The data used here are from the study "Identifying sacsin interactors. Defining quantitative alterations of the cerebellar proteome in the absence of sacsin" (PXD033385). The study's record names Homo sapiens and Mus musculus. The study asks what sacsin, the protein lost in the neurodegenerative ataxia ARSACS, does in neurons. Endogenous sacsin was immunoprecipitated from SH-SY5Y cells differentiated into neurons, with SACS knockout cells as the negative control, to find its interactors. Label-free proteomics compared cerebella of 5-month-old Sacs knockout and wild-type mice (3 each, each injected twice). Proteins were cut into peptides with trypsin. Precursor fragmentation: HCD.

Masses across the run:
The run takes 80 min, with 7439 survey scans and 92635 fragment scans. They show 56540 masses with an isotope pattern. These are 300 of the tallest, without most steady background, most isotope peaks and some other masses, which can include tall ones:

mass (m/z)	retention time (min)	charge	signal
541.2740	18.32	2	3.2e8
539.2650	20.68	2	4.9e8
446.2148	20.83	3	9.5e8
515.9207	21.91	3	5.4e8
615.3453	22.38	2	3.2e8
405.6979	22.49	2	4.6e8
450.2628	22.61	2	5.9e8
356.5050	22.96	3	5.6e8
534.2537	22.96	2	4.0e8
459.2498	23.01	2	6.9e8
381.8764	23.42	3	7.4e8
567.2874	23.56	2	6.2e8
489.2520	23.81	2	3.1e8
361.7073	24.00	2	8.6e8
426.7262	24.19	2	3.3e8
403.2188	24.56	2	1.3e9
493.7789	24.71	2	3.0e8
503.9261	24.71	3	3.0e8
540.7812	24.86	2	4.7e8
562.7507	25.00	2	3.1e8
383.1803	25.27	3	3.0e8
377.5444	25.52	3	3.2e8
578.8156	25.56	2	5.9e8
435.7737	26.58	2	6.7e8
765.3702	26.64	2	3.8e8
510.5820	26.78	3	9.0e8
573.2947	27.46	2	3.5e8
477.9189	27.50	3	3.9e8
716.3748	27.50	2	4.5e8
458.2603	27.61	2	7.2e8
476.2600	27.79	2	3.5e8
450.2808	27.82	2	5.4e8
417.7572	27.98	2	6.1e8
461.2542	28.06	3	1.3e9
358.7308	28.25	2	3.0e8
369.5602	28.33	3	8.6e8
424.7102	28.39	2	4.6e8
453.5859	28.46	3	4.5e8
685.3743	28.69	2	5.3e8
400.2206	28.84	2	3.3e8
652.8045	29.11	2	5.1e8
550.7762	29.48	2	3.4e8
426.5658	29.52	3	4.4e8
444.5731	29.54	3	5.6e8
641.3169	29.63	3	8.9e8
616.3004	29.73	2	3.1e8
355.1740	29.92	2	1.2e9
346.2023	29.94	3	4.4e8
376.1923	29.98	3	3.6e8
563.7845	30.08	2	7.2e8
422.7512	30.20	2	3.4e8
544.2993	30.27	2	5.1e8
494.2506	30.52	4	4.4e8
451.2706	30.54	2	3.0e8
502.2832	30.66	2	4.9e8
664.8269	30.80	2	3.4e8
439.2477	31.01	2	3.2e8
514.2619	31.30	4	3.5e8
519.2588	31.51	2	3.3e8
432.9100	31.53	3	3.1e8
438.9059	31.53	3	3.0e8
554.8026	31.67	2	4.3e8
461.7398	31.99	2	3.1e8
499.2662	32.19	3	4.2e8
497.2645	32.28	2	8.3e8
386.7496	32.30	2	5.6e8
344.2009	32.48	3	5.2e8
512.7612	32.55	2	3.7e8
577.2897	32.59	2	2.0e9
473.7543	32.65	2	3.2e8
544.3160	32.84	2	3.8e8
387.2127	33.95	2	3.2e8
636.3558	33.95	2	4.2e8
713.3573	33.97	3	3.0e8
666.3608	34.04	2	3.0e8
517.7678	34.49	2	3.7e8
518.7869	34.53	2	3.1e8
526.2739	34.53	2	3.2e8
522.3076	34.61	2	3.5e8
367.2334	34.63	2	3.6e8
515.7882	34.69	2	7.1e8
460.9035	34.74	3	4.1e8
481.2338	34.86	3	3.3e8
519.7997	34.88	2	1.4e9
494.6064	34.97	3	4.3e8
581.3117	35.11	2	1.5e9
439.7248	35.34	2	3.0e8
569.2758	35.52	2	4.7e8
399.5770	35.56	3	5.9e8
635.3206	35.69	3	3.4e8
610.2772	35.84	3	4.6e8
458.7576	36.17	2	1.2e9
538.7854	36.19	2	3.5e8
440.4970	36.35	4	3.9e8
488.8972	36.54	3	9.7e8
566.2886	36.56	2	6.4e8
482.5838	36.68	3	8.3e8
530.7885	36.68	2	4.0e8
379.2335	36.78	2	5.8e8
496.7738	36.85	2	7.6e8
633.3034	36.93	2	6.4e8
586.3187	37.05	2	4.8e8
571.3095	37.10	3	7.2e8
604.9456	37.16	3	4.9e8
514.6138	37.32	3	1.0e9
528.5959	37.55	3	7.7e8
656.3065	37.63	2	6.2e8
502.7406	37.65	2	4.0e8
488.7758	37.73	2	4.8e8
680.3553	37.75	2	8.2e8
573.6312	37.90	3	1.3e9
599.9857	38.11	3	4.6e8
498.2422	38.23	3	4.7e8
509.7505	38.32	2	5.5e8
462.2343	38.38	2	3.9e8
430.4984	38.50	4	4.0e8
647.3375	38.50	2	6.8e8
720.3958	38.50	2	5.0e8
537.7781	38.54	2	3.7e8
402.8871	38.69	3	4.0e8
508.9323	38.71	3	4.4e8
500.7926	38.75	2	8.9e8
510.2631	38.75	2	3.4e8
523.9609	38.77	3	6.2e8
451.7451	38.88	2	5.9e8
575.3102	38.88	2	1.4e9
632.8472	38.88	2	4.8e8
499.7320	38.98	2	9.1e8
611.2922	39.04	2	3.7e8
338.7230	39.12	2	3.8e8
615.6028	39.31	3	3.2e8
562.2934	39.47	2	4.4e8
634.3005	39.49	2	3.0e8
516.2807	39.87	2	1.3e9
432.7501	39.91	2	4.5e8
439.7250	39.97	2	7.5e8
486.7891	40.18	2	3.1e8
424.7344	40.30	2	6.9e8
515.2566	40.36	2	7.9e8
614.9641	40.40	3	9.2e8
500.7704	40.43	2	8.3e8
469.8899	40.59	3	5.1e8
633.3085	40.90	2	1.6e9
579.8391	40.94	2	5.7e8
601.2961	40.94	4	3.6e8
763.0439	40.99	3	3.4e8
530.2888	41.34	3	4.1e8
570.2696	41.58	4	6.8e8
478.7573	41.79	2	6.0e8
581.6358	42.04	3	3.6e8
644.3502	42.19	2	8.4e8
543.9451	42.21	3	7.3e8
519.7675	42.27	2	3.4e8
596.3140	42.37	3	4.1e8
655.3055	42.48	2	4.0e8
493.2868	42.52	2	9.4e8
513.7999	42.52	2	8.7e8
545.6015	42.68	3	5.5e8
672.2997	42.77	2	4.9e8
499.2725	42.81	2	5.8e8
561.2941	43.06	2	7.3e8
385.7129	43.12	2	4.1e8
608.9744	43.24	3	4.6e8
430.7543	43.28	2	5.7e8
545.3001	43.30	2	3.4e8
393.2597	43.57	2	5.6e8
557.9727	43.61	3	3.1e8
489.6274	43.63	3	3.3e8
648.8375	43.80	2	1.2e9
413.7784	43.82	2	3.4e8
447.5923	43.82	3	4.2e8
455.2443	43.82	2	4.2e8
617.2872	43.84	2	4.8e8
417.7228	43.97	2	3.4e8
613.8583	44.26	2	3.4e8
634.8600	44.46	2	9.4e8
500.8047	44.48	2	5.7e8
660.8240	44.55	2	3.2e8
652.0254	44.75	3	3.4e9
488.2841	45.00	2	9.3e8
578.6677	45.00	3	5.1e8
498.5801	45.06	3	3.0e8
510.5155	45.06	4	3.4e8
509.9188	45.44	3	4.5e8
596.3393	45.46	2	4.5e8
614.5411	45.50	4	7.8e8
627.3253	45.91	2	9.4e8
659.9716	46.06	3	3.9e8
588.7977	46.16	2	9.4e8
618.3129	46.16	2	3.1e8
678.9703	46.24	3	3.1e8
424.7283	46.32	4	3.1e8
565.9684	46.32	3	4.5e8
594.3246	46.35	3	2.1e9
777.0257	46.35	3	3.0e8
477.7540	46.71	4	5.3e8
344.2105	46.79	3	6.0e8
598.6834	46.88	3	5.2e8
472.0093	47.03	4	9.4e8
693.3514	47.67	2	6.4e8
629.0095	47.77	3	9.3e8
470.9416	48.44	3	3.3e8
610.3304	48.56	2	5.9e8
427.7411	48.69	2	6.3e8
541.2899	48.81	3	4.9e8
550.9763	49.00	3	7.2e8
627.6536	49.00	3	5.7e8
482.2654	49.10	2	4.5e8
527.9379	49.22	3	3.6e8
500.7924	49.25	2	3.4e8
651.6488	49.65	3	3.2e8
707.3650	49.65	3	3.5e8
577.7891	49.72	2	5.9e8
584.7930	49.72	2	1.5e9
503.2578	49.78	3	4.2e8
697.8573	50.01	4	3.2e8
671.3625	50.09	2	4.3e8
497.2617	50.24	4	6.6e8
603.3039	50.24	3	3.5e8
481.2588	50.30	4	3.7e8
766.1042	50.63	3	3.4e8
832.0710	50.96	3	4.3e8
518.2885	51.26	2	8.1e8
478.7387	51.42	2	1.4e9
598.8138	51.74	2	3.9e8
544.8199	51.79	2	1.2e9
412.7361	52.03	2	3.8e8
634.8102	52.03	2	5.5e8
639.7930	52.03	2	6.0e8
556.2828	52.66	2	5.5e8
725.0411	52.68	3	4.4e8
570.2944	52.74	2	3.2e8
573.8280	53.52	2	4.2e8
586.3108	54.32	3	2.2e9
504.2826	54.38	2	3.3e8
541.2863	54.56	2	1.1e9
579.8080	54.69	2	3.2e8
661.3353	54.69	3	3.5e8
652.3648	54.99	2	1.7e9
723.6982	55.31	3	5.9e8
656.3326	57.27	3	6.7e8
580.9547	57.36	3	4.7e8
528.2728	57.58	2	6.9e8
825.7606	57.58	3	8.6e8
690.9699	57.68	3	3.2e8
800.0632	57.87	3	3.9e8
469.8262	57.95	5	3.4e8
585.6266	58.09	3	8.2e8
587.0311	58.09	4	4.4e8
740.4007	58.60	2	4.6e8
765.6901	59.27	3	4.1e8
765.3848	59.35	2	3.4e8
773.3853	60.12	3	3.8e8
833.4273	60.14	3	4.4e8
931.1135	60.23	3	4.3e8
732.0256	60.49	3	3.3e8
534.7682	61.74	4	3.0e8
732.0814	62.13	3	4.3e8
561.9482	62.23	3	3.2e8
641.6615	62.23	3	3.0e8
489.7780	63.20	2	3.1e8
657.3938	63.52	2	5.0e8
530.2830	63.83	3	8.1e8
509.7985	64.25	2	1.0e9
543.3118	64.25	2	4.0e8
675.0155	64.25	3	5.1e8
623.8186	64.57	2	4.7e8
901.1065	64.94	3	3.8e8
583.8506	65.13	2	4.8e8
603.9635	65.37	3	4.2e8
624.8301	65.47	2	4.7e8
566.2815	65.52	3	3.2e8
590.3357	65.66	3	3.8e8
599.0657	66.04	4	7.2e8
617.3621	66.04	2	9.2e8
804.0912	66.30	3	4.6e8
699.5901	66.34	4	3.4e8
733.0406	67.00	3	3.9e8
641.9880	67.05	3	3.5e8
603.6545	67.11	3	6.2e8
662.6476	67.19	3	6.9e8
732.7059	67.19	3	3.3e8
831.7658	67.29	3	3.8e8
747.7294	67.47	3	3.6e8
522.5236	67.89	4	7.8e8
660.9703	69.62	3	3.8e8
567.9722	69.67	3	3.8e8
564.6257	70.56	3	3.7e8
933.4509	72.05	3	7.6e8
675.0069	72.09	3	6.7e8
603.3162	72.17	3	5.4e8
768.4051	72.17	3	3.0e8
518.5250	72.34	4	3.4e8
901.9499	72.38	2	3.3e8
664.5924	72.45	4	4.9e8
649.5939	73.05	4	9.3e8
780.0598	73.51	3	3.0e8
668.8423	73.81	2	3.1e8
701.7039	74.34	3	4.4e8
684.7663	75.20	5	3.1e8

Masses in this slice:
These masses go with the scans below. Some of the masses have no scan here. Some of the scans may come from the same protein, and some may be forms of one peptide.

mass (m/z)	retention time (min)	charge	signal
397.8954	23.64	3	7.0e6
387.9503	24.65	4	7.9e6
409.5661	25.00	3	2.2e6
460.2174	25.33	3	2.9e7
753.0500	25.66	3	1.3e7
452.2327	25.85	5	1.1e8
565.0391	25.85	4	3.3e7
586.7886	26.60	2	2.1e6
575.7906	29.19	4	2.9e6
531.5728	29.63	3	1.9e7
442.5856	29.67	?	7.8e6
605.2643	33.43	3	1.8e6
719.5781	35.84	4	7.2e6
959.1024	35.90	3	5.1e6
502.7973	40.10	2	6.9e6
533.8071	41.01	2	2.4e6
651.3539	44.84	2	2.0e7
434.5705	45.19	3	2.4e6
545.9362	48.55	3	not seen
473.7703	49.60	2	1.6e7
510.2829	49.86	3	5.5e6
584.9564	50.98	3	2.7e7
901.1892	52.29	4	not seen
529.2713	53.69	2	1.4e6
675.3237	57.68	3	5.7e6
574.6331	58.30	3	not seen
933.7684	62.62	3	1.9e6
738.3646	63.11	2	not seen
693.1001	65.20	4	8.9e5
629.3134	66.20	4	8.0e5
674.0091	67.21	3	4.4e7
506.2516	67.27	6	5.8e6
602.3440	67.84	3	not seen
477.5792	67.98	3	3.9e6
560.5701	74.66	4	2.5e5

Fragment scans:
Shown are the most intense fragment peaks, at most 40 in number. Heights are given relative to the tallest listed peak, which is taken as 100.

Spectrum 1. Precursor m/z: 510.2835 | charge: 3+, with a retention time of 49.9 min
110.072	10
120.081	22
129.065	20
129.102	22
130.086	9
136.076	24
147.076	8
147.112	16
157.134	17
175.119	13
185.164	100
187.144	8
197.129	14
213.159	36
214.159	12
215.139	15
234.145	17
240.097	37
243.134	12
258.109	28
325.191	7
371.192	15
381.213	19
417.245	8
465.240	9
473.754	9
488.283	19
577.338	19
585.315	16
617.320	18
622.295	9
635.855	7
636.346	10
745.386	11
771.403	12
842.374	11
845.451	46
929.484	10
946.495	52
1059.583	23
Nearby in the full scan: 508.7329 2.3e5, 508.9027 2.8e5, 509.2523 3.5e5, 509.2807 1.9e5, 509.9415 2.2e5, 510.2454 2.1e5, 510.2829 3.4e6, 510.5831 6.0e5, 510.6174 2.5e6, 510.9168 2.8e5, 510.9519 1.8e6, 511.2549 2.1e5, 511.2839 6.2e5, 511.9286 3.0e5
Peptide matches:
* VLEQLTGQT(-h2o)PVFSK | probable
From: Large ribosomal subunit protein uL5 (Rpl11, Q9CXW4)
Ions assigned: y1 = 147.112, y2 = 234.145, y3 = 381.213, y5 = 577.338, y8 = 845.451, y9 = 946.495, y9++ = 473.754, y10 = 1059.583, b2 = 213.159, y1-H2O = 129.102, y1-NH3 = 130.086, y7-NH3 = 771.403, y9-NH3++ = 465.240, y11-H2O++ = 585.315, a2 = 185.164, internal-LT-CO = 187.144, internal-PV = 197.129, internal-LT = 215.139, internal-EQ-H2O = 240.097, internal-LE = 243.134, internal-EQ = 258.109, internal-LEQ = 371.192, immonium F = 120.081

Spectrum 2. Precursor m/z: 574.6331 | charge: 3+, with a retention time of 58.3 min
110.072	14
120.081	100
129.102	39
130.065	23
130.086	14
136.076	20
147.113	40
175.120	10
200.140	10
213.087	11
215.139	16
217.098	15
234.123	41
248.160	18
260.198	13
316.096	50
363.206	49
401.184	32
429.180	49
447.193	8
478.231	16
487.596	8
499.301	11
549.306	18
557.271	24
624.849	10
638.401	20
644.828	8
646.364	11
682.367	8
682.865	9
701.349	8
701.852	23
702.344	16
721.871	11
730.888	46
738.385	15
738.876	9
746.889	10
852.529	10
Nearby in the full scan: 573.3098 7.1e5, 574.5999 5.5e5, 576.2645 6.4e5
Peptide matches: not identified

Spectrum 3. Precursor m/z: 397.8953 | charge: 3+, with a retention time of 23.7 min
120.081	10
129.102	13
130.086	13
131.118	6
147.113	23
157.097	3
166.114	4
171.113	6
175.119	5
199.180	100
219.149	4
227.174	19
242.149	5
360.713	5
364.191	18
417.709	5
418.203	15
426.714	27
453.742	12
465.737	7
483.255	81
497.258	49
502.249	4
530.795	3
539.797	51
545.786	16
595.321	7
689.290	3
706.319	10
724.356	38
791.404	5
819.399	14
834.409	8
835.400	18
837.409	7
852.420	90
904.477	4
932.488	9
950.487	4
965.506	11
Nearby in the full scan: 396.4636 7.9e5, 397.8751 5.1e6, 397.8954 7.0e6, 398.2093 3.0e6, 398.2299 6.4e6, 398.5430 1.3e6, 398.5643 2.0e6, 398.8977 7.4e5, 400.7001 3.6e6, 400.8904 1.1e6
Peptide matches:
* ILIQERYEK | confident
From: Splicing factor 3A subunit 1 (Sf3a1, Q8K4Z5)
Ions assigned: y1 = 147.113, y4 = 595.321, y5 = 724.356, y6 = 852.420, y6++ = 426.714, y7 = 965.506, y7++ = 483.255, y8++ = 539.797, b2 = 227.174, y1-H2O = 129.102, y1-NH3 = 130.086, y6-H2O = 834.409, y6-NH3 = 835.400, y6-H2O++ = 417.709, y6-NH3++ = 418.203, y8-H2O++ = 530.795, a2 = 199.180, internal-IQ = 242.149

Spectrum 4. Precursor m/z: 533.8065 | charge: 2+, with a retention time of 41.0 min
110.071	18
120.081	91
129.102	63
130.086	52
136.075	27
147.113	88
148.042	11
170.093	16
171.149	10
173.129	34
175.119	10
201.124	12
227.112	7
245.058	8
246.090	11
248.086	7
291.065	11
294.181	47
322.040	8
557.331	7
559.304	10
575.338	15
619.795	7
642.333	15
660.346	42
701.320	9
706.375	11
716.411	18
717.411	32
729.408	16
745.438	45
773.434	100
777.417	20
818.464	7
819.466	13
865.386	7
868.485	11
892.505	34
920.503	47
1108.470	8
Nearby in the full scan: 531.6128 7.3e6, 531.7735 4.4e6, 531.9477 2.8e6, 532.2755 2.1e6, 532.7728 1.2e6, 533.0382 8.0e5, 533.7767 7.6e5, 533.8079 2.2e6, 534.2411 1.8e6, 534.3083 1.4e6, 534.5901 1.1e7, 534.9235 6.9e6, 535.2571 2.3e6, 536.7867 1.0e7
Peptide matches:
* SRMLATLFK | probable
From: COP9 signalosome complex subunit 4 (Cops4, O88544)
Ions assigned: y1 = 147.113, y2 = 294.181, b5 = 559.304, b6 = 660.346, b7 = 773.434, b8 = 920.503, y1-H2O = 129.102, y1-NH3 = 130.086, b2-NH3 = 227.112, b6-H2O = 642.333, a7 = 745.438, a8 = 892.505, immonium F = 120.081

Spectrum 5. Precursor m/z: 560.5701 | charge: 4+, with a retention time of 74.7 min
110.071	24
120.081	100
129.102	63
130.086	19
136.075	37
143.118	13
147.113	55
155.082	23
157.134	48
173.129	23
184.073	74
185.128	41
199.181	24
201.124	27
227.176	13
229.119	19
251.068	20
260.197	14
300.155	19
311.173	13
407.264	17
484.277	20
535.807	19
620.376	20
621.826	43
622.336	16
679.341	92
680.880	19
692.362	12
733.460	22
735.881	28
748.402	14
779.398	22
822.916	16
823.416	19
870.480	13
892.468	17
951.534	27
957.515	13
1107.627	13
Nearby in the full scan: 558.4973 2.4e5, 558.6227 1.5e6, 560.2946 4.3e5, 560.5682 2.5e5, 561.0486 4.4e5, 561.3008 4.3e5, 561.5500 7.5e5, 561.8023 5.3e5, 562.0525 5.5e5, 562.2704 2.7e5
Peptide matches:
* ALTYFVALPGVGVSMLNVFLK | probable
From: Cytochrome c oxidase subunit 6A1, mitochondrial (Cox6a1, P43024)
Ions assigned: y1 = 147.113, y2 = 260.197, y3 = 407.264, y5 = 620.376, y6 = 733.460, y8 = 951.534, y10 = 1107.627, y13++ = 680.880, b2 = 185.128, y1-H2O = 129.102, y1-NH3 = 130.086, b7-H2O = 748.402, a2 = 157.134, internal-PGVG = 311.173, immonium F = 120.081, immonium Y = 136.075

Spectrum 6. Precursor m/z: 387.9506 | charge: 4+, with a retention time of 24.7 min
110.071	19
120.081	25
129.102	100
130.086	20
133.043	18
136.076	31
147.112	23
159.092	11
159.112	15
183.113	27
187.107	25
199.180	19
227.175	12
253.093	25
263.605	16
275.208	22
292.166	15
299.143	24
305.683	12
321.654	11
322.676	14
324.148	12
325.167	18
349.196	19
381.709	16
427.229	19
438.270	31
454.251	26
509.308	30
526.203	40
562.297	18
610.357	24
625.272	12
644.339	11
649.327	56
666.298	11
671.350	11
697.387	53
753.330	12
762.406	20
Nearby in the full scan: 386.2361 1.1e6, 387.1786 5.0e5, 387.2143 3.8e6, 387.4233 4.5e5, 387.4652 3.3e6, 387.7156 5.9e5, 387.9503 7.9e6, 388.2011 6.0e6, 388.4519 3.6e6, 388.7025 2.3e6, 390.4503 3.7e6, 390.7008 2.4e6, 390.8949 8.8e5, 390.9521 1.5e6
Peptide matches:
* SWHDVQVSTAYKK | confident
From: a variant or close relative of Tumor protein D54 (Tpd52l2, Q9CYZ2)
Ions assigned: y1 = 147.112, y2 = 275.208, y3 = 438.270, y4 = 509.308, y5 = 610.357, y5++ = 305.683, y6 = 697.387, y6++ = 349.196, b4 = 526.203, b4++ = 263.605, b5 = 625.272, b6 = 753.330, y1-H2O = 129.102, y1-NH3 = 130.086, y8-NH3++ = 454.251, internal-VS-CO = 159.112, internal-VS = 187.107, internal-HD = 253.093, internal-YK = 292.166, internal-WH = 324.148, immonium H = 110.071, immonium Y = 136.076, immonium W = 159.092

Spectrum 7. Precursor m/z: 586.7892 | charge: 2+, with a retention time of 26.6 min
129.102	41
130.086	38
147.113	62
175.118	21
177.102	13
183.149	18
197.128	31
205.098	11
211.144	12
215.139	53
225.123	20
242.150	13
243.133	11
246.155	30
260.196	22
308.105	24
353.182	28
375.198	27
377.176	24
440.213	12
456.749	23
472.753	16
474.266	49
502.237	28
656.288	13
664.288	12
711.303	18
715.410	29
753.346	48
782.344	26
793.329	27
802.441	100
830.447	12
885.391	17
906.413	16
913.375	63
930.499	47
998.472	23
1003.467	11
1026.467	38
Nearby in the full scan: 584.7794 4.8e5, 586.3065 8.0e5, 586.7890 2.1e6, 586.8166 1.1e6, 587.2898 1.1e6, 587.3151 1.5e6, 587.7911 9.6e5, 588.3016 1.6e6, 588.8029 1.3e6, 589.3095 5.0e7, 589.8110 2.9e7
Peptide matches:
* (ac)-ADNPRDAMLK | confident
From: Septin-9 (Septin9, Q80UG5)
Ions assigned: y1 = 147.113, y2 = 260.196, y7 = 830.447, y8++ = 472.753, b6 = 711.303, b7 = 782.344, b8 = 913.375, b9 = 1026.467, y1-H2O = 129.102, y1-NH3 = 130.086, a8 = 885.391, a9 = 998.472

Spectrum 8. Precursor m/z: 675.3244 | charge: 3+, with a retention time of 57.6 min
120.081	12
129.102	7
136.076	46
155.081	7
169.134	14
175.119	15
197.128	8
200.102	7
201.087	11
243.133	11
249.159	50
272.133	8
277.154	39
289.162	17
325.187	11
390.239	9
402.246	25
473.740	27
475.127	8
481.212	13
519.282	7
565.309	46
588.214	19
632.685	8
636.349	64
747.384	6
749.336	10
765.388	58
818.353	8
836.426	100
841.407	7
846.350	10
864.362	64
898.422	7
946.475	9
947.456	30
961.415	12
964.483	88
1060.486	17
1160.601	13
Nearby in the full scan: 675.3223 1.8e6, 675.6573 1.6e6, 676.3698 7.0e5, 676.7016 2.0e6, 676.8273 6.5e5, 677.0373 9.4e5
Peptide matches:
* LYLEDDDPVQAEAYINR | confident
From: COP9 signalosome complex subunit 4 (Cops4, O88544)
Ions assigned: y1 = 175.119, y2 = 289.162, y3 = 402.246, y4 = 565.309, y5 = 636.349, y6 = 765.388, y7 = 836.426, y8 = 964.483, y10 = 1160.601, b2 = 277.154, b3 = 390.239, b4 = 519.282, b6 = 749.336, b7 = 864.362, b8 = 961.415, b9 = 1060.486, y2-NH3 = 272.133, y6-H2O = 747.384, y8-H2O = 946.475, y8-NH3 = 947.456, y8-H2O++ = 473.740, b7-H2O = 846.350, a2 = 249.159, internal-PV-CO = 169.134, internal-PV = 197.128, internal-QA = 200.102, internal-AE = 201.087, internal-LE = 243.133, internal-PVQ = 325.187, internal-EDDD = 475.127, immonium Y = 136.076

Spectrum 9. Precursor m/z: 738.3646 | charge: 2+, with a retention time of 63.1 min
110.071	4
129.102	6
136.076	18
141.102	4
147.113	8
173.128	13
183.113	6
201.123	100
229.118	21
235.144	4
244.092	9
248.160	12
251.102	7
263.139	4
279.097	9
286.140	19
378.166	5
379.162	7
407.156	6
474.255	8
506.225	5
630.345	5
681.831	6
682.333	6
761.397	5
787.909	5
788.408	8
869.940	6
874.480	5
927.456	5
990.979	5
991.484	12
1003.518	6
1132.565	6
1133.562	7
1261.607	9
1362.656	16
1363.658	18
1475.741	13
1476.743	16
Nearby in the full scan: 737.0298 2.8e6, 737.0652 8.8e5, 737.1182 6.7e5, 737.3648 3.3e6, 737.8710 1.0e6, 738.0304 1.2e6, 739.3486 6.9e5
Peptide matches:
* LTEEELRMPETK | probable
From: Enoyl-[acyl-carrier-protein] reductase, mitochondrial (Mecr, Q9DCS3)
Ions assigned: y1 = 147.113, y2 = 248.160, y4 = 474.255, y6 = 761.397, y7 = 874.480, y8 = 1003.518, y9 = 1132.565, y10 = 1261.607, y11 = 1362.656, y11++ = 681.831, y1-H2O = 129.102, precursor = 1475.741, y11++ 13C = 682.333, y9 13C = 1133.562, y11 13C = 1363.658, precursor 13C = 1476.743

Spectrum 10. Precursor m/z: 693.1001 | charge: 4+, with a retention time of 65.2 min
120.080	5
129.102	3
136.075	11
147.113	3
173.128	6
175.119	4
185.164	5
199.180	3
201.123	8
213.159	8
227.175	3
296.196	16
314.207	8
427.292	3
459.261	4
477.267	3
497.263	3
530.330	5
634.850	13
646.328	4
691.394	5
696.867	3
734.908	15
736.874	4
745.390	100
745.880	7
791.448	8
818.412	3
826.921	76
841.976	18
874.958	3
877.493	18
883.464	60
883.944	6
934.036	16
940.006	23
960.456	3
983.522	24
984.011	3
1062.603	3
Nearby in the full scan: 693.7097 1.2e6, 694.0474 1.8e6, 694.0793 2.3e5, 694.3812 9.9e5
Peptide matches: no confident match

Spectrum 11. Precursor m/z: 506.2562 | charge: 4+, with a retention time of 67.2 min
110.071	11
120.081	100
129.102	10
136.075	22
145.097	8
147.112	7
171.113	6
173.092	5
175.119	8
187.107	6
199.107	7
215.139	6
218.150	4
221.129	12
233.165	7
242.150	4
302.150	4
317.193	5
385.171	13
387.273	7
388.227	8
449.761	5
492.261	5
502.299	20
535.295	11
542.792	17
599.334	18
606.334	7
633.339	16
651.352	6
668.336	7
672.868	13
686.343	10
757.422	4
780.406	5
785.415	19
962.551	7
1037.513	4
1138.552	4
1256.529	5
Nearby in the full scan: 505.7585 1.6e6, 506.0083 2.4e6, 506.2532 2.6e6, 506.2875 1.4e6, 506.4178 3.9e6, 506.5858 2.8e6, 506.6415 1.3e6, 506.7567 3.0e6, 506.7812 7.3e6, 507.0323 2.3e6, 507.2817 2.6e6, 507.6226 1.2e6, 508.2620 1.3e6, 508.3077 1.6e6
Peptide matches:
* EGRIETVPTADAFMDLVR at M+2 | probable
From: Excitatory amino acid transporter 4 (Slc1a6, O35544)
Ions assigned: y1 = 175.119, y3 = 387.273, y4 = 502.299, y5 = 633.339, y6 = 780.406, y9 = 1037.513, y10 = 1138.552, b6 = 686.343, b7 = 785.415, b9++ = 492.261, b6-H2O = 668.336, a7 = 757.422, internal-TA-CO = 145.097, internal-PT-CO = 171.113, internal-TA = 173.092, internal-PT = 199.107, internal-PTAD = 385.171, immonium F = 120.081

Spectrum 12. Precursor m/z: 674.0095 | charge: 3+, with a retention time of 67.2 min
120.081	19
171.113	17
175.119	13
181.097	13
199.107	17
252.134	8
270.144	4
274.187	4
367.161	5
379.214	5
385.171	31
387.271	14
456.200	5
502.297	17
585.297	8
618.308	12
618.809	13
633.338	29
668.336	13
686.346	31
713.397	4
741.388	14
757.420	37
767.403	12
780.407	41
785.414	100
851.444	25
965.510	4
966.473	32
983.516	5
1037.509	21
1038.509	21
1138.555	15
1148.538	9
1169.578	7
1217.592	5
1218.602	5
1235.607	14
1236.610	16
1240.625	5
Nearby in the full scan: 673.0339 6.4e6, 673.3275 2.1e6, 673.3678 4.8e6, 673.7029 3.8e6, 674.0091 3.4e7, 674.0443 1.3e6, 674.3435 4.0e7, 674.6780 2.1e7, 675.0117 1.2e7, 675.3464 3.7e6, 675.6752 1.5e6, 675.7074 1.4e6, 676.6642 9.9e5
Peptide matches:
* EGRIETVPTADAFMDLVR | confident
From: Excitatory amino acid transporter 4 (Slc1a6, O35544)
Ions assigned: y1 = 175.119, y2 = 274.187, y3 = 387.271, y4 = 502.297, y5 = 633.338, y6 = 780.407, y7 = 851.444, y8 = 966.473, y9 = 1037.509, y10 = 1138.555, y11 = 1235.607, y11++ = 618.308, b5 = 585.297, b6 = 686.346, b7 = 785.414, b9 = 983.516, b11 = 1169.578, b12 = 1240.625, y11-H2O = 1217.592, b7-H2O = 767.403, b9-H2O = 965.510, a7 = 757.420, precursor-NH3+++ = 668.336, internal-PT-CO = 171.113, internal-PT-H2O = 181.097, internal-PT = 199.107, internal-PTA-H2O = 252.134, internal-PTA = 270.144, internal-PTAD = 385.171, immonium F = 120.081, y11++ 13C = 618.809, y9 13C = 1038.509, y11-H2O 13C = 1218.602, y11 13C = 1236.610

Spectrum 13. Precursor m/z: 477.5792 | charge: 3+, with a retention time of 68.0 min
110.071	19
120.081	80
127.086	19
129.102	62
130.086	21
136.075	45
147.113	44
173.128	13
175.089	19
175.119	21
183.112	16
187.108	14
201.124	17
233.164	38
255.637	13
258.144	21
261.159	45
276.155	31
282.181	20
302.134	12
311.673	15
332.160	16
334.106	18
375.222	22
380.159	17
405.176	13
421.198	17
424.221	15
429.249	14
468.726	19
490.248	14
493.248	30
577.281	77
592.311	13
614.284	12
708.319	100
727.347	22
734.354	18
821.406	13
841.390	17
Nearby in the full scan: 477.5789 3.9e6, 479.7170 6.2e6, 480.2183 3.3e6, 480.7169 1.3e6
Peptide matches:
* LFYSVLMSDVEK | confident
From: NADP-dependent malic enzyme (Me1, P06801)
Ions assigned: y1 = 147.113, y2 = 276.155, y3 = 375.222, y4 = 490.248, y5 = 577.281, y6 = 708.319, y7 = 821.406, b2 = 261.159, b3 = 424.221, y1-H2O = 129.102, y1-NH3 = 130.086, y2-H2O = 258.144, b4-H2O = 493.248, b5-H2O = 592.311, a2 = 233.164, internal-SV = 187.108, internal-SDV = 302.134, internal-LMS = 332.160, internal-MSD = 334.106, immonium F = 120.081, immonium Y = 136.075

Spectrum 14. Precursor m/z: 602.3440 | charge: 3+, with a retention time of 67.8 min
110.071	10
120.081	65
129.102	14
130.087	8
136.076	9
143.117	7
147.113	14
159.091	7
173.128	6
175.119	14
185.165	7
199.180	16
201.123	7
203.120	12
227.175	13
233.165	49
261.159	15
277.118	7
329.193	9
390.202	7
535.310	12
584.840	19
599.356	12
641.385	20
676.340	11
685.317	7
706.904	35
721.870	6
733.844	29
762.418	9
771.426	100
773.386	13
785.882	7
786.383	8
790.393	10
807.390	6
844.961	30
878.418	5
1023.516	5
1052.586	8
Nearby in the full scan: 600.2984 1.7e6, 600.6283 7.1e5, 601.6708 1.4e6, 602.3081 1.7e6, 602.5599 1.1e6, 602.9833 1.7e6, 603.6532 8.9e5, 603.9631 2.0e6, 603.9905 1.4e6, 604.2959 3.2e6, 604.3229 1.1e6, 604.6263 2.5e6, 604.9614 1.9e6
Peptide matches:
* LFEMLVSEARQPLLR at M+3 | probable
From: FHF complex subunit HOOK-interacting protein 1B (Fhip1b, Q3U2I3)
Ions assigned: y1 = 175.119, y9++ = 535.310, y10++ = 584.840, y11++ = 641.385, y12++ = 706.904, y13++ = 771.426, y14++ = 844.961, b2 = 261.159, b3 = 390.202, y9-NH3 = 1052.586, y13-H2O++ = 762.418, a2 = 233.165, internal-LL-CO = 199.180, internal-LL = 227.175, internal-FE = 277.118, immonium F = 120.081

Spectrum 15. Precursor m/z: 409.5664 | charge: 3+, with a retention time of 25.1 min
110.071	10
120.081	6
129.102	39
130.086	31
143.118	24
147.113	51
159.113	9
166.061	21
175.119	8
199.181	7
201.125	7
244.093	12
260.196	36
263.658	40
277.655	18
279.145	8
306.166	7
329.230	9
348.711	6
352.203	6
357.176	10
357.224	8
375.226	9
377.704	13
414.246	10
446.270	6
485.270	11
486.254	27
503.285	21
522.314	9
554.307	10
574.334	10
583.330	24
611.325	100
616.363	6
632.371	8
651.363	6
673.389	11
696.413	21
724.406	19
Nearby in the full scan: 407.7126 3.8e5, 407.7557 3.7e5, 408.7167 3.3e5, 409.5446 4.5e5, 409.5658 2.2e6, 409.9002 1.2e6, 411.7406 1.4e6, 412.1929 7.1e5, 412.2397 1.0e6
Peptide matches:
* RSIGT(-h2o)GGIQDLK | probable
From: Exocyst complex component 5 (Exoc5, Q3TPX4)
Ions assigned: y1 = 147.113, y2 = 260.196, y3 = 375.226, y4 = 503.285, y5 = 616.363, y6 = 673.389, b3 = 357.224, b4 = 414.246, b6 = 554.307, b6++ = 277.655, b7 = 611.325, b7++ = 306.166, b8 = 724.406, y1-H2O = 129.102, y1-NH3 = 130.086, y4-H2O = 485.270, y4-NH3 = 486.254, a3 = 329.230, a7 = 583.330, a8 = 696.413, internal-SI = 201.125, internal-QD = 244.093, internal-IQD = 357.176

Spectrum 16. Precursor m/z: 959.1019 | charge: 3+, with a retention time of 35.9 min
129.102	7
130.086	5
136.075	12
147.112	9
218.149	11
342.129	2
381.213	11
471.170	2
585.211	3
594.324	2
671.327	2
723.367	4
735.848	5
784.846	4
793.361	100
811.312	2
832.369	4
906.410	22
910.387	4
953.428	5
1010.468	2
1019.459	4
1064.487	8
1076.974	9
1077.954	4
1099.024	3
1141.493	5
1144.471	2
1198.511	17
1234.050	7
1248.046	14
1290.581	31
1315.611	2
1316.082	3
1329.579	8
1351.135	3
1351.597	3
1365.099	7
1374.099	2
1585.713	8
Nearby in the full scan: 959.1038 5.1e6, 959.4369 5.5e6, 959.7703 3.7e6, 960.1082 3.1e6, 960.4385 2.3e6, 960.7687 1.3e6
Peptide matches:
* RQREPTMQWQEDPEPEDENVYAK | confident
From: NADH dehydrogenase [ubiquinone] 1 beta subcomplex subunit 11, mitochondrial (Ndufb11, O09111)
Ions assigned: y1 = 147.112, y2 = 218.149, y3 = 381.213, y5 = 594.324, y6 = 723.367, y9 = 1064.487, y11 = 1290.581, b10++ = 671.327, b11++ = 735.848, b12 = 1585.713, b12++ = 793.361, b14++ = 906.410, b16++ = 1019.459, b17++ = 1076.974, b18++ = 1141.493, b19++ = 1198.511, b20++ = 1248.046, b21++ = 1329.579, b22++ = 1365.099, y1-H2O = 129.102, y1-NH3 = 130.086, y22-NH3++ = 1351.597, b12-NH3++ = 784.846, precursor-NH3+++ = 953.428, internal-EDP = 342.129, internal-EDPE = 471.170, internal-PEDEN = 585.211, immonium Y = 136.075

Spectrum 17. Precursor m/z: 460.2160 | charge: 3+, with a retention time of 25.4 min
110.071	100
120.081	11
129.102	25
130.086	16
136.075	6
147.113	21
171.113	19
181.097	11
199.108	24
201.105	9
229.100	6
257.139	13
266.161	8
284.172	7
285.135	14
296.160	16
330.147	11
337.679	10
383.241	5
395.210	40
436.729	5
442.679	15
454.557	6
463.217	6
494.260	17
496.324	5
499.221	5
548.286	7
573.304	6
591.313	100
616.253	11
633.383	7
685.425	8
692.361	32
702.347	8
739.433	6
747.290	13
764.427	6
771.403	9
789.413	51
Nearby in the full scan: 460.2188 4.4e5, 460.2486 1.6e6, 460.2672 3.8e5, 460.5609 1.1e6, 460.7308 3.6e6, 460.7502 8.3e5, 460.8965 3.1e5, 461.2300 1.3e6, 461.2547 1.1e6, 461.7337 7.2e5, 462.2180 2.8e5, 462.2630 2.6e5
Peptide matches:
* GREC(cam)SPTSSLER | possible
From: PHD and RING finger domain-containing protein 1 (PHRF1, Q9P1Y6, Homo sapiens), if the peptide is right
Ions assigned: y5 = 591.313, y5++ = 296.160, y6 = 692.361, y7 = 789.413, y7++ = 395.210, y5-H2O = 573.304, y6-H2O++ = 337.679, y7-H2O = 771.403

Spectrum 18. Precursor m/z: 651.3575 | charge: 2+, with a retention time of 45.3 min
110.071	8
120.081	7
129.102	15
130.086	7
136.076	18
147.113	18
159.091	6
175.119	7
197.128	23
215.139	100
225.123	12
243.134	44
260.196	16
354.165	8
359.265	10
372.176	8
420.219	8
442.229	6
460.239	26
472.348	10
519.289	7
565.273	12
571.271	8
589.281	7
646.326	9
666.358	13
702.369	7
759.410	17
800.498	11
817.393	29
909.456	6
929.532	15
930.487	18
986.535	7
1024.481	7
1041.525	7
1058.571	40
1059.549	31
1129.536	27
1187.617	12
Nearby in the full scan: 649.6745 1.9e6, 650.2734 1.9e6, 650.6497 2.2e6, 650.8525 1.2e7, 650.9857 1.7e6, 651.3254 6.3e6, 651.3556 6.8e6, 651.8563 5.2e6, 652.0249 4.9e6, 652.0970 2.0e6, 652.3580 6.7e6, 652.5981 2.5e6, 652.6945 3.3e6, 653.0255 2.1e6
Peptide matches:
* LAMNILAQNASR | probable
From: 1-phosphatidylinositol 4,5-bisphosphate phosphodiesterase beta-3 (Plcb3, P51432)
Ions assigned: y1 = 175.119, y6 = 646.326, y7 = 759.410, y9 = 986.535

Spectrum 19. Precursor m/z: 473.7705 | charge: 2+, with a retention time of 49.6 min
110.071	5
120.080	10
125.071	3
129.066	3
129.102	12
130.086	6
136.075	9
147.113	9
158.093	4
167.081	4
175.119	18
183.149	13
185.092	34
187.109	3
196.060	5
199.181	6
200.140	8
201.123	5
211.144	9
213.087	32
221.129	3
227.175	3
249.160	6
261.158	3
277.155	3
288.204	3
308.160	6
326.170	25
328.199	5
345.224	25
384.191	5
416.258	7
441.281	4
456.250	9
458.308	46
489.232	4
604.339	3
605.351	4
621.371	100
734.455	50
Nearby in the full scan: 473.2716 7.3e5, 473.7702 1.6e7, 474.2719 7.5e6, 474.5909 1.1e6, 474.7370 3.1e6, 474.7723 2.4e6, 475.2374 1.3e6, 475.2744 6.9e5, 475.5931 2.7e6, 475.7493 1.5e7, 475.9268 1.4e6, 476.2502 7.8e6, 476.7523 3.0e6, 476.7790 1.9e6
Peptide matches:
* DPLYIGLR | confident
From: NADP-dependent malic enzyme (Me1, P06801)
Ions assigned: y1 = 175.119, y2 = 288.204, y3 = 345.224, y4 = 458.308, y5 = 621.371, y6 = 734.455, y7++ = 416.258, b2 = 213.087, b3 = 326.170, b4 = 489.232, y1-NH3 = 158.093, y3-NH3 = 328.199, y4-NH3 = 441.281, y5-NH3 = 604.339, b3-H2O = 308.160, a2 = 185.092, internal-PL-CO = 183.149, internal-PL = 211.144, internal-LY-CO = 249.160, internal-LY = 277.155, immonium Y = 136.075

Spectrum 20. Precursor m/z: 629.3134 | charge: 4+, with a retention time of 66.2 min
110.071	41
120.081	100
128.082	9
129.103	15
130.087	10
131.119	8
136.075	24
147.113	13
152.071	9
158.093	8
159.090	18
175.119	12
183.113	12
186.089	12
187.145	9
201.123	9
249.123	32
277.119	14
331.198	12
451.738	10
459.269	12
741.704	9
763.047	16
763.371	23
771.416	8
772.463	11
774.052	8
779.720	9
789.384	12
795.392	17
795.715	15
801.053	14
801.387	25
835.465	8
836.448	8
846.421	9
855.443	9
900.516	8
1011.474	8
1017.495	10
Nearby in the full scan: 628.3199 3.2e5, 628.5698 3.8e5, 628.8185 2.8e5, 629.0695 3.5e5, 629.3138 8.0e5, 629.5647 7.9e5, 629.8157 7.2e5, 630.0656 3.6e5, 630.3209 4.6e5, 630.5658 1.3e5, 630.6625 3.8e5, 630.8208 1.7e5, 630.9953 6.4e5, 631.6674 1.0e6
Peptide matches:
* LNSDFDRYLLLM(ox)DLQDRNEK | probable
From: NADP-dependent malic enzyme (Me1, P06801)
Ions assigned: y1 = 147.113, y6 = 789.384, y7++ = 451.738, y8 = 1017.495, y19+++ = 801.053, y1-H2O = 129.103, y1-NH3 = 130.087, immonium F = 120.081, immonium Y = 136.075, y19+++ 13C = 801.387

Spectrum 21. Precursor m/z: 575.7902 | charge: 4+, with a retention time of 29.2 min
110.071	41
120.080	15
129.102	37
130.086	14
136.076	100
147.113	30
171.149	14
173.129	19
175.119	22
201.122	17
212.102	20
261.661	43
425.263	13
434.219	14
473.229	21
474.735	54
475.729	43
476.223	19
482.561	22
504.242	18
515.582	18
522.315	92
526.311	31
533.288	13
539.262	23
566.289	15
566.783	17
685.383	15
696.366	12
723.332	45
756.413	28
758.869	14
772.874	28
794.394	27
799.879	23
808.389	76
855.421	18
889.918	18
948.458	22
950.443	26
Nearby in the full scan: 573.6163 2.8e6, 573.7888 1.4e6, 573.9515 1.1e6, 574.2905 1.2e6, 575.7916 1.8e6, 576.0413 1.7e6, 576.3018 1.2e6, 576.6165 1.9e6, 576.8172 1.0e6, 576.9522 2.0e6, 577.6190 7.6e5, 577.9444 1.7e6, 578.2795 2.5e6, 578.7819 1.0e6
Peptide matches: none found

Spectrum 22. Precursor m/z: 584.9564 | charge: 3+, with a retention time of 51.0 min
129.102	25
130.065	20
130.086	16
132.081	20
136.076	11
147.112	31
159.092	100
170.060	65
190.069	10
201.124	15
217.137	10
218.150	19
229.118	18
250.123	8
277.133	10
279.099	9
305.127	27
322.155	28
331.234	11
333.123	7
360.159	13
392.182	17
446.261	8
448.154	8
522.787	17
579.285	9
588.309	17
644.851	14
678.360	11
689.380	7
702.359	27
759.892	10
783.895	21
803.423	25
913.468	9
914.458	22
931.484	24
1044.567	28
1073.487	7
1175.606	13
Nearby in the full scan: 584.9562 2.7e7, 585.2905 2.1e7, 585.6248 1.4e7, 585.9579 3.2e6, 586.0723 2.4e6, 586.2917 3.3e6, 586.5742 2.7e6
Peptide matches:
* WYDLMIQNKDDLAK | confident
From: Succinate-semialdehyde dehydrogenase, mitochondrial (Aldh5a1, Q8BWF0)
Ions assigned: y1 = 147.112, y2 = 218.150, y3 = 331.234, y4 = 446.261, y6 = 689.380, y7 = 803.423, y8 = 931.484, y9 = 1044.567, y9++ = 522.787, y10 = 1175.606, y10++ = 588.309, y11++ = 644.851, y12++ = 702.359, y13++ = 783.895, y1-H2O = 129.102, y1-NH3 = 130.086, y2-NH3 = 201.124, y8-H2O = 913.468, y8-NH3 = 914.458, a2 = 322.155, precursor-NH3+++ = 579.285, internal-DL = 229.118, internal-YD = 279.099, internal-DLM = 360.159, internal-YDL = 392.182, immonium Y = 136.076, immonium W = 159.092

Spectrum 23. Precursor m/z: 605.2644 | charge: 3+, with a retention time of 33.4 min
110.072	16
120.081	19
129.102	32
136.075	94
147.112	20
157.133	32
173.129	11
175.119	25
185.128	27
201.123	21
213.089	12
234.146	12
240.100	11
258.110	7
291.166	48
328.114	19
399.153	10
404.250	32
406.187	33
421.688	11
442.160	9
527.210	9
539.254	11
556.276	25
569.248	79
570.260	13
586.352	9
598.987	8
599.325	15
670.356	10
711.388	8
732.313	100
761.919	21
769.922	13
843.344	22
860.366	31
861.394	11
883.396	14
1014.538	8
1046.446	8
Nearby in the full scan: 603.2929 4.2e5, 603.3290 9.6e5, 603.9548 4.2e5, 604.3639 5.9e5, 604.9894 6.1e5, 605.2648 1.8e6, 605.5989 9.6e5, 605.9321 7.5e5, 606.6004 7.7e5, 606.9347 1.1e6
Peptide matches:
* ALEQNPDDAQYYCQR | confident
From: Protein SGT1 homolog (Sugt1, Q9CX34)
Ions assigned: y1 = 175.119, y3 = 406.187, y4 = 569.248, y5 = 732.313, y6 = 860.366, y8 = 1046.446, b2 = 185.128, b5 = 556.276, y6-NH3 = 843.344, b5-NH3 = 539.254, a2 = 157.133, internal-PD = 213.089, internal-EQ = 258.110, internal-PDD = 328.114, internal-PDDA = 399.153, internal-NPDD = 442.160, internal-PDDAQ = 527.210, immonium Y = 136.075

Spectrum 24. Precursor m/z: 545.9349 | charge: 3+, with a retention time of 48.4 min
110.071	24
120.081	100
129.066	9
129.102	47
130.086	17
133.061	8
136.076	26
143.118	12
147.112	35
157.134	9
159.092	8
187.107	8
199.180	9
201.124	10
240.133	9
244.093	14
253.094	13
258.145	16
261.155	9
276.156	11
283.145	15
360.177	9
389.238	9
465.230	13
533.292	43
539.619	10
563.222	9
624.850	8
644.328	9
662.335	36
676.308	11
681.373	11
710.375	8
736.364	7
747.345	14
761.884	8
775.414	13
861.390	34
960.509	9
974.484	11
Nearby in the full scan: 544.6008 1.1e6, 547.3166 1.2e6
Peptide matches:
* FYDHLANLEGSLEK | probable
From: NFX1-type zinc finger-containing protein 1 (Znfx1, Q8R151)
Ions assigned: y1 = 147.112, y2 = 276.156, y3 = 389.238, y5 = 533.292, y6 = 662.335, y7 = 775.414, y9 = 960.509, b4 = 563.222, b5 = 676.308, b6 = 747.345, b7 = 861.390, b8 = 974.484, y1-H2O = 129.102, y1-NH3 = 130.086, y2-H2O = 258.145, y6-H2O = 644.328, y13-NH3++ = 736.364, a2 = 283.145, internal-SL = 201.124, internal-DH = 253.094, immonium H = 110.071, immonium F = 120.081, immonium Y = 136.076

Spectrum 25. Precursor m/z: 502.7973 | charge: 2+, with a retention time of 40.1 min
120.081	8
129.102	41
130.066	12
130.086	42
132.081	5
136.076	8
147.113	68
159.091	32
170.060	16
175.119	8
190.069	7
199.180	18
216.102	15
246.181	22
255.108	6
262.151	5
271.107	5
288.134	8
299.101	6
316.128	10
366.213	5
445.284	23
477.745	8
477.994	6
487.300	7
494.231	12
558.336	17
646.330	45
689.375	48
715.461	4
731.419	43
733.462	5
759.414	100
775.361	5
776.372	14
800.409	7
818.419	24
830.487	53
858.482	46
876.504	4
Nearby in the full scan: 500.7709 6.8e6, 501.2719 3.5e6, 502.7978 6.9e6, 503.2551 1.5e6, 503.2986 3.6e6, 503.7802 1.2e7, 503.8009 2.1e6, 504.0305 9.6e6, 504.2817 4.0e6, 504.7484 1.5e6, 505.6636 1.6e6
Peptide matches:
* DRFLGGLVK | confident
From: Extended synaptotagmin-1 (Esyt1, Q3U7R1)
Ions assigned: y1 = 147.113, y2 = 246.181, y7 = 733.462, y8++ = 445.284, b6 = 646.330, b7 = 759.414, b8 = 858.482, y1-H2O = 129.102, y1-NH3 = 130.086, b2-NH3 = 255.108, a7 = 731.419, a8 = 830.487, immonium F = 120.081
Likely interfering peptide: WEMAAQLR, charge 2, m/z 502.75; its peaks: y1 = 175.119, b2 = 316.128, y4 = 487.300, y5 = 558.336, y6 = 689.375, y7 = 818.419

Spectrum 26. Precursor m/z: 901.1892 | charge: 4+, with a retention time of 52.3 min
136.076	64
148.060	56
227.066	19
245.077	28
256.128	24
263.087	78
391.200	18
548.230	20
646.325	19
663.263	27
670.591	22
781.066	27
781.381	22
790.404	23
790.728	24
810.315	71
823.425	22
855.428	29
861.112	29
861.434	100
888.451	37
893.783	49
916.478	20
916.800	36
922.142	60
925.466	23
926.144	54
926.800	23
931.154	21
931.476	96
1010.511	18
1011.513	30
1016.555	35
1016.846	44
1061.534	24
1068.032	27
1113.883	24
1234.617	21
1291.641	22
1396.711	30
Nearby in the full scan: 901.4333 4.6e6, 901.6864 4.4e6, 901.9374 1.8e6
Peptide matches:
* IRTKPFPW(ox)GDGNHTLFHNPHVNPLPTGYEDE | unlikely
* IRTKPFPWGDGNH(ox)TLFHNPHVNPLPTGYEDE | unlikely
* IRTKPFPWGDGNHTLFH(ox)NPHVNPLPTGYEDE | unlikely
The peaks do not settle the modification site.
From: Cytochrome c oxidase subunit 6A1, mitochondrial (Cox6a1, P43024), if the peptide is right
Ions assigned under the best match: y1 = 148.060, y2 = 263.087, y7 = 810.315, b18++ = 1068.032, b21++ = 1234.617, b21+++ = 823.425, b22++ = 1291.641, b22+++ = 861.434, b23+++ = 893.783, b24++ = 1396.711, b24+++ = 931.476, b29+++ = 1113.883, y2-H2O = 245.077, internal-PTG = 256.128, internal-PTGYED = 663.263, immonium Y = 136.076

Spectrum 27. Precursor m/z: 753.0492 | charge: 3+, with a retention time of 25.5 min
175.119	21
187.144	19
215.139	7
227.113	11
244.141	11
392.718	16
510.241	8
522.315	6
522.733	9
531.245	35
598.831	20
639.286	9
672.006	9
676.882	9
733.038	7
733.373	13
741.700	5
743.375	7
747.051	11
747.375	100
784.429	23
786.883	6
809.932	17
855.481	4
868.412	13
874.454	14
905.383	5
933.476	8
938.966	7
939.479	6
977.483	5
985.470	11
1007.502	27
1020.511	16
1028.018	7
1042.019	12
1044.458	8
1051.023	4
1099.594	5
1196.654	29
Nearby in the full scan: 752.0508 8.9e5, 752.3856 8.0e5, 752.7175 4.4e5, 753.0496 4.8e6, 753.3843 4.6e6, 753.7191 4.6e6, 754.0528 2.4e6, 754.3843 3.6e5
Peptide matches:
* SRHEEHERPPFVAYPHLR | confident
From: Cytochrome c oxidase subunit 6A1, mitochondrial (Cox6a1, P43024)
Ions assigned: y1 = 175.119, y4 = 522.315, y7 = 855.481, y9 = 1099.594, y10 = 1196.654, y10++ = 598.831, y11++ = 676.882, y13++ = 809.932, y14++ = 874.454, y15++ = 938.966, y16++ = 1007.502, y16+++ = 672.006, b2 = 244.141, b4 = 510.241, b5 = 639.286, b7 = 905.383, b8++ = 531.245, b13++ = 786.883, b14++ = 868.412, b16++ = 985.470, b17++ = 1042.019, b2-NH3 = 227.113, b8-NH3 = 1044.458, b8-NH3++ = 522.733, precursor-H2O+++ = 747.051, precursor-NH3+++ = 747.375

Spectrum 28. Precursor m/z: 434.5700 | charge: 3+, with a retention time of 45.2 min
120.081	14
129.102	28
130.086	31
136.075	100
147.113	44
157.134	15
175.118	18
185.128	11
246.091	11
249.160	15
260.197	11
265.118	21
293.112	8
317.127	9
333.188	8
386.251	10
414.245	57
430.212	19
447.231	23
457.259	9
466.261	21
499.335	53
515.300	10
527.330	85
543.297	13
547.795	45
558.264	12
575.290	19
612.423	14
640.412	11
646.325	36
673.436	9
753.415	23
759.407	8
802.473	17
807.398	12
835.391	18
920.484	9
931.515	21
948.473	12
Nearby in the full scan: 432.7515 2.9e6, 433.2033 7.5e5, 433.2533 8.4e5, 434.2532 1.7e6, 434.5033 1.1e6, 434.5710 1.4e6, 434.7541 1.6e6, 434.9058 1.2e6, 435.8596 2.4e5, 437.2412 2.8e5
Same neutral mass as scan 18, in a different charge state and at about the same time. The peaks in common include that scan's y1, y6 and y7.
Peptide matches:
* LAMNILAQNASR | confident
From: 1-phosphatidylinositol 4,5-bisphosphate phosphodiesterase beta-3 (Plcb3, P51432)
Ions assigned: y1 = 175.118, y3 = 333.188, y4 = 447.231, y5 = 575.290, y6 = 646.325, y7 = 759.407, b2 = 185.128, b4 = 430.212, b5 = 543.297, y5-NH3 = 558.264, a2 = 157.134, a5 = 515.300, internal-AMN = 317.127
Likely interfering peptide: RISGLIYEETRGVLK, charge 4, m/z 434.25; its peaks: y1 = 147.113, y2 = 260.197, b4 = 414.245, b5 = 527.330, b6 = 640.412, y6 = 673.436, y7 = 802.473, y8 = 931.515

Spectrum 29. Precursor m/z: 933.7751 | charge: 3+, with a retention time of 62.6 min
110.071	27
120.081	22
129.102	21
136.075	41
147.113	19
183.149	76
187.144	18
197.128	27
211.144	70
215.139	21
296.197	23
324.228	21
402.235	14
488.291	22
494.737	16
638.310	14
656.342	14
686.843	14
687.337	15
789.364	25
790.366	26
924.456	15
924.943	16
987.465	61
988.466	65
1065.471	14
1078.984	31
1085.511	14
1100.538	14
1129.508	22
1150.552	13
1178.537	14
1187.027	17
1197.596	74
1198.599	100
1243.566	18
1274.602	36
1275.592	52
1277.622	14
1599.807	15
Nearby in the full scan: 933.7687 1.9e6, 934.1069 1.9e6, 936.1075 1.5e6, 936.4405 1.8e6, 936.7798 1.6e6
Peptide matches:
* LTVIDTPGFGDHINNENC(cam)WQPIMK | probable
From: Septin-9 (Septin9, Q80UG5)
Ions assigned: y1 = 147.113, y4 = 488.291, y18++ = 1078.984, y19++ = 1129.508, y20++ = 1187.027, y21++ = 1243.566, b2 = 215.139, y1-H2O = 129.102, b2-H2O = 197.128, b3-H2O = 296.197, a2 = 187.144, immonium H = 110.071, immonium F = 120.081

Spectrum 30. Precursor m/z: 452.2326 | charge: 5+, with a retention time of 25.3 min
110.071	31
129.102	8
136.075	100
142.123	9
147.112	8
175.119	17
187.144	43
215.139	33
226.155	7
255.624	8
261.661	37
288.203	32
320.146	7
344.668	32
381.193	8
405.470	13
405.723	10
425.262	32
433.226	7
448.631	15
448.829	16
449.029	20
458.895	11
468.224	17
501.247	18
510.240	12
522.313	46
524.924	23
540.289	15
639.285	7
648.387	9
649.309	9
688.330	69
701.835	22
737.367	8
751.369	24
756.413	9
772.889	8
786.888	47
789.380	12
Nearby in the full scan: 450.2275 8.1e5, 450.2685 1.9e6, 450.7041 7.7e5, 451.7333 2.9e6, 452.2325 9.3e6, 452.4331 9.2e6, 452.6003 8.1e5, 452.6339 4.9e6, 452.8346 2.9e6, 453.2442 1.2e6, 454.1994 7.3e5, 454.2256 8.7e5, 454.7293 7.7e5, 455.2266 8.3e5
Same neutral mass as scan 27, at another charge and at about the same time. Shared peaks include scan 27's b4, b5, b13++, y1 and y4.
Peptide matches:
* SRHEEHERPPFVAYPHLR | confident
From: Cytochrome c oxidase subunit 6A1, mitochondrial (Cox6a1, P43024)
Ions assigned: y1 = 175.119, y2 = 288.203, y3 = 425.262, y4 = 522.313, y4++ = 261.661, y6 = 756.413, y13+++ = 540.289, b4 = 510.240, b4++ = 255.624, b5 = 639.285, b5++ = 320.146, b11++ = 701.835, b11+++ = 468.224, b12++ = 751.369, b12+++ = 501.247, b13++ = 786.888, b13+++ = 524.924, precursor-H2O^5 = 448.631, precursor-NH3^5 = 448.829, immonium H = 110.071, immonium Y = 136.075, precursor-NH3^5 13C = 449.029

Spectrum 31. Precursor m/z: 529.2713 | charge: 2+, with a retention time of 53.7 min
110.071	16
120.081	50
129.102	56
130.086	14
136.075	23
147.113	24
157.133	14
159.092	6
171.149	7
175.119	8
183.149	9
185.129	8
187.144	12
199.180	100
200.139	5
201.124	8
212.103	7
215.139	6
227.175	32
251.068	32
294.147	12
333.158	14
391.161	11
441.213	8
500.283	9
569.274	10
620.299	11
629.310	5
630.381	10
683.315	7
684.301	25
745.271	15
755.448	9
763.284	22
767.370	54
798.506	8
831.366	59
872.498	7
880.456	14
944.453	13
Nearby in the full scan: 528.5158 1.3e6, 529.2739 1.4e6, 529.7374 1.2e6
Peptide matches:
* LLFDQFM(ox)K | confident
From: Acyl-coenzyme A thioesterase THEM4 (Them4, Q3UUI3)
Ions assigned: y1 = 147.113, y2 = 294.147, y3 = 441.213, y4 = 569.274, y5 = 684.301, y6 = 831.366, y7 = 944.453, b2 = 227.175, y1-H2O = 129.102, y1-NH3 = 130.086, y5-CH4SO = 620.299, y6-CH4SO = 767.370, y7-CH4SO = 880.456, a2 = 199.180, internal-FDQ = 391.161, immonium F = 120.081

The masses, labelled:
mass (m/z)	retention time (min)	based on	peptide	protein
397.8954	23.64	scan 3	ILIQERYEK	Sf3a1
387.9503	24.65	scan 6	SWHDVQVSTAYKK	a variant or close relative of Tpd52l2
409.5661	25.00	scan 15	RSIGT(-h2o)GGIQDLK	Exoc5
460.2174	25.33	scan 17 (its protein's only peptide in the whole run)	GREC(cam)SPTSSLER (uncertain)	PHRF1, if the peptide is right (rests on one peptide)
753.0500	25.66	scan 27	SRHEEHERPPFVAYPHLR	Cox6a1
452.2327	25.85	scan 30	SRHEEHERPPFVAYPHLR	Cox6a1
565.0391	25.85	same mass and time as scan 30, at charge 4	SRHEEHERPPFVAYPHLR	Cox6a1
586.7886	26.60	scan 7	(ac)-ADNPRDAMLK	Septin9
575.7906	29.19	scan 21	unknown	-
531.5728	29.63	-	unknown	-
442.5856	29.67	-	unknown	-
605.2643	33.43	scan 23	ALEQNPDDAQYYCQR	Sugt1
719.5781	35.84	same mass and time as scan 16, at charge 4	RQREPTMQWQEDPEPEDENVYAK	Ndufb11
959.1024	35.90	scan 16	RQREPTMQWQEDPEPEDENVYAK	Ndufb11
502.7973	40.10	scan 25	DRFLGGLVK	Esyt1
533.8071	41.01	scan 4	SRMLATLFK	Cops4
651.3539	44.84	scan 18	LAMNILAQNASR	Plcb3
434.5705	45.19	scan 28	LAMNILAQNASR	Plcb3
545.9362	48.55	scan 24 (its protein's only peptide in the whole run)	FYDHLANLEGSLEK	Znfx1 (rests on one peptide)
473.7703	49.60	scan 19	DPLYIGLR	Me1
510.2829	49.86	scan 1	VLEQLTGQT(-h2o)PVFSK	Rpl11
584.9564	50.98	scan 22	WYDLMIQNKDDLAK	Aldh5a1
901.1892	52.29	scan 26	IRTKPFPW(ox)GDGNHTLFHNPHVNPLPTGYEDE (only a guess)	Cox6a1, if the peptide is right
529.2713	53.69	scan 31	LLFDQFM(ox)K	Them4
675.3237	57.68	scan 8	LYLEDDDPVQAEAYINR	Cops4
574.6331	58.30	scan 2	unknown	-
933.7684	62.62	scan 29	LTVIDTPGFGDHINNENC(cam)WQPIMK	Septin9
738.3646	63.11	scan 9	LTEEELRMPETK	Mecr
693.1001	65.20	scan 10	unknown	-
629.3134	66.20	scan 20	LNSDFDRYLLLM(ox)DLQDRNEK	Me1
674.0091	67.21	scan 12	EGRIETVPTADAFMDLVR	Slc1a6
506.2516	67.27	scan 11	EGRIETVPTADAFMDLVR at M+2	Slc1a6
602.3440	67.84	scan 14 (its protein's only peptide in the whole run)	LFEMLVSEARQPLLR at M+3	Fhip1b (rests on one peptide)
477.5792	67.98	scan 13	LFYSVLMSDVEK	Me1
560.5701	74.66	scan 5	ALTYFVALPGVGVSMLNVFLK	Cox6a1

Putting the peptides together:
- Scans 4 and 8: 2 peptides of COP9 signalosome complex subunit 4 (Cops4, O88544). These scans cover residues 154-170 and 243-251 of its 406 residues.
- Scans 5, 27 and 30: 2 peptides of Cytochrome c oxidase subunit 6A1, mitochondrial (Cox6a1, P43024). These scans cover residues 42-80 of its 111 residues. Scan 26 may belong here too.
- Scans 7 and 29: 2 peptides of Septin-9 (Septin9, Q80UG5). These scans cover residues 251-260 and 356-379 of its 583 residues.
- Scans 13, 19 and 20: 3 peptides of NADP-dependent malic enzyme (Me1, P06801). These scans cover residues 65-96 and 205-212 of its 572 residues.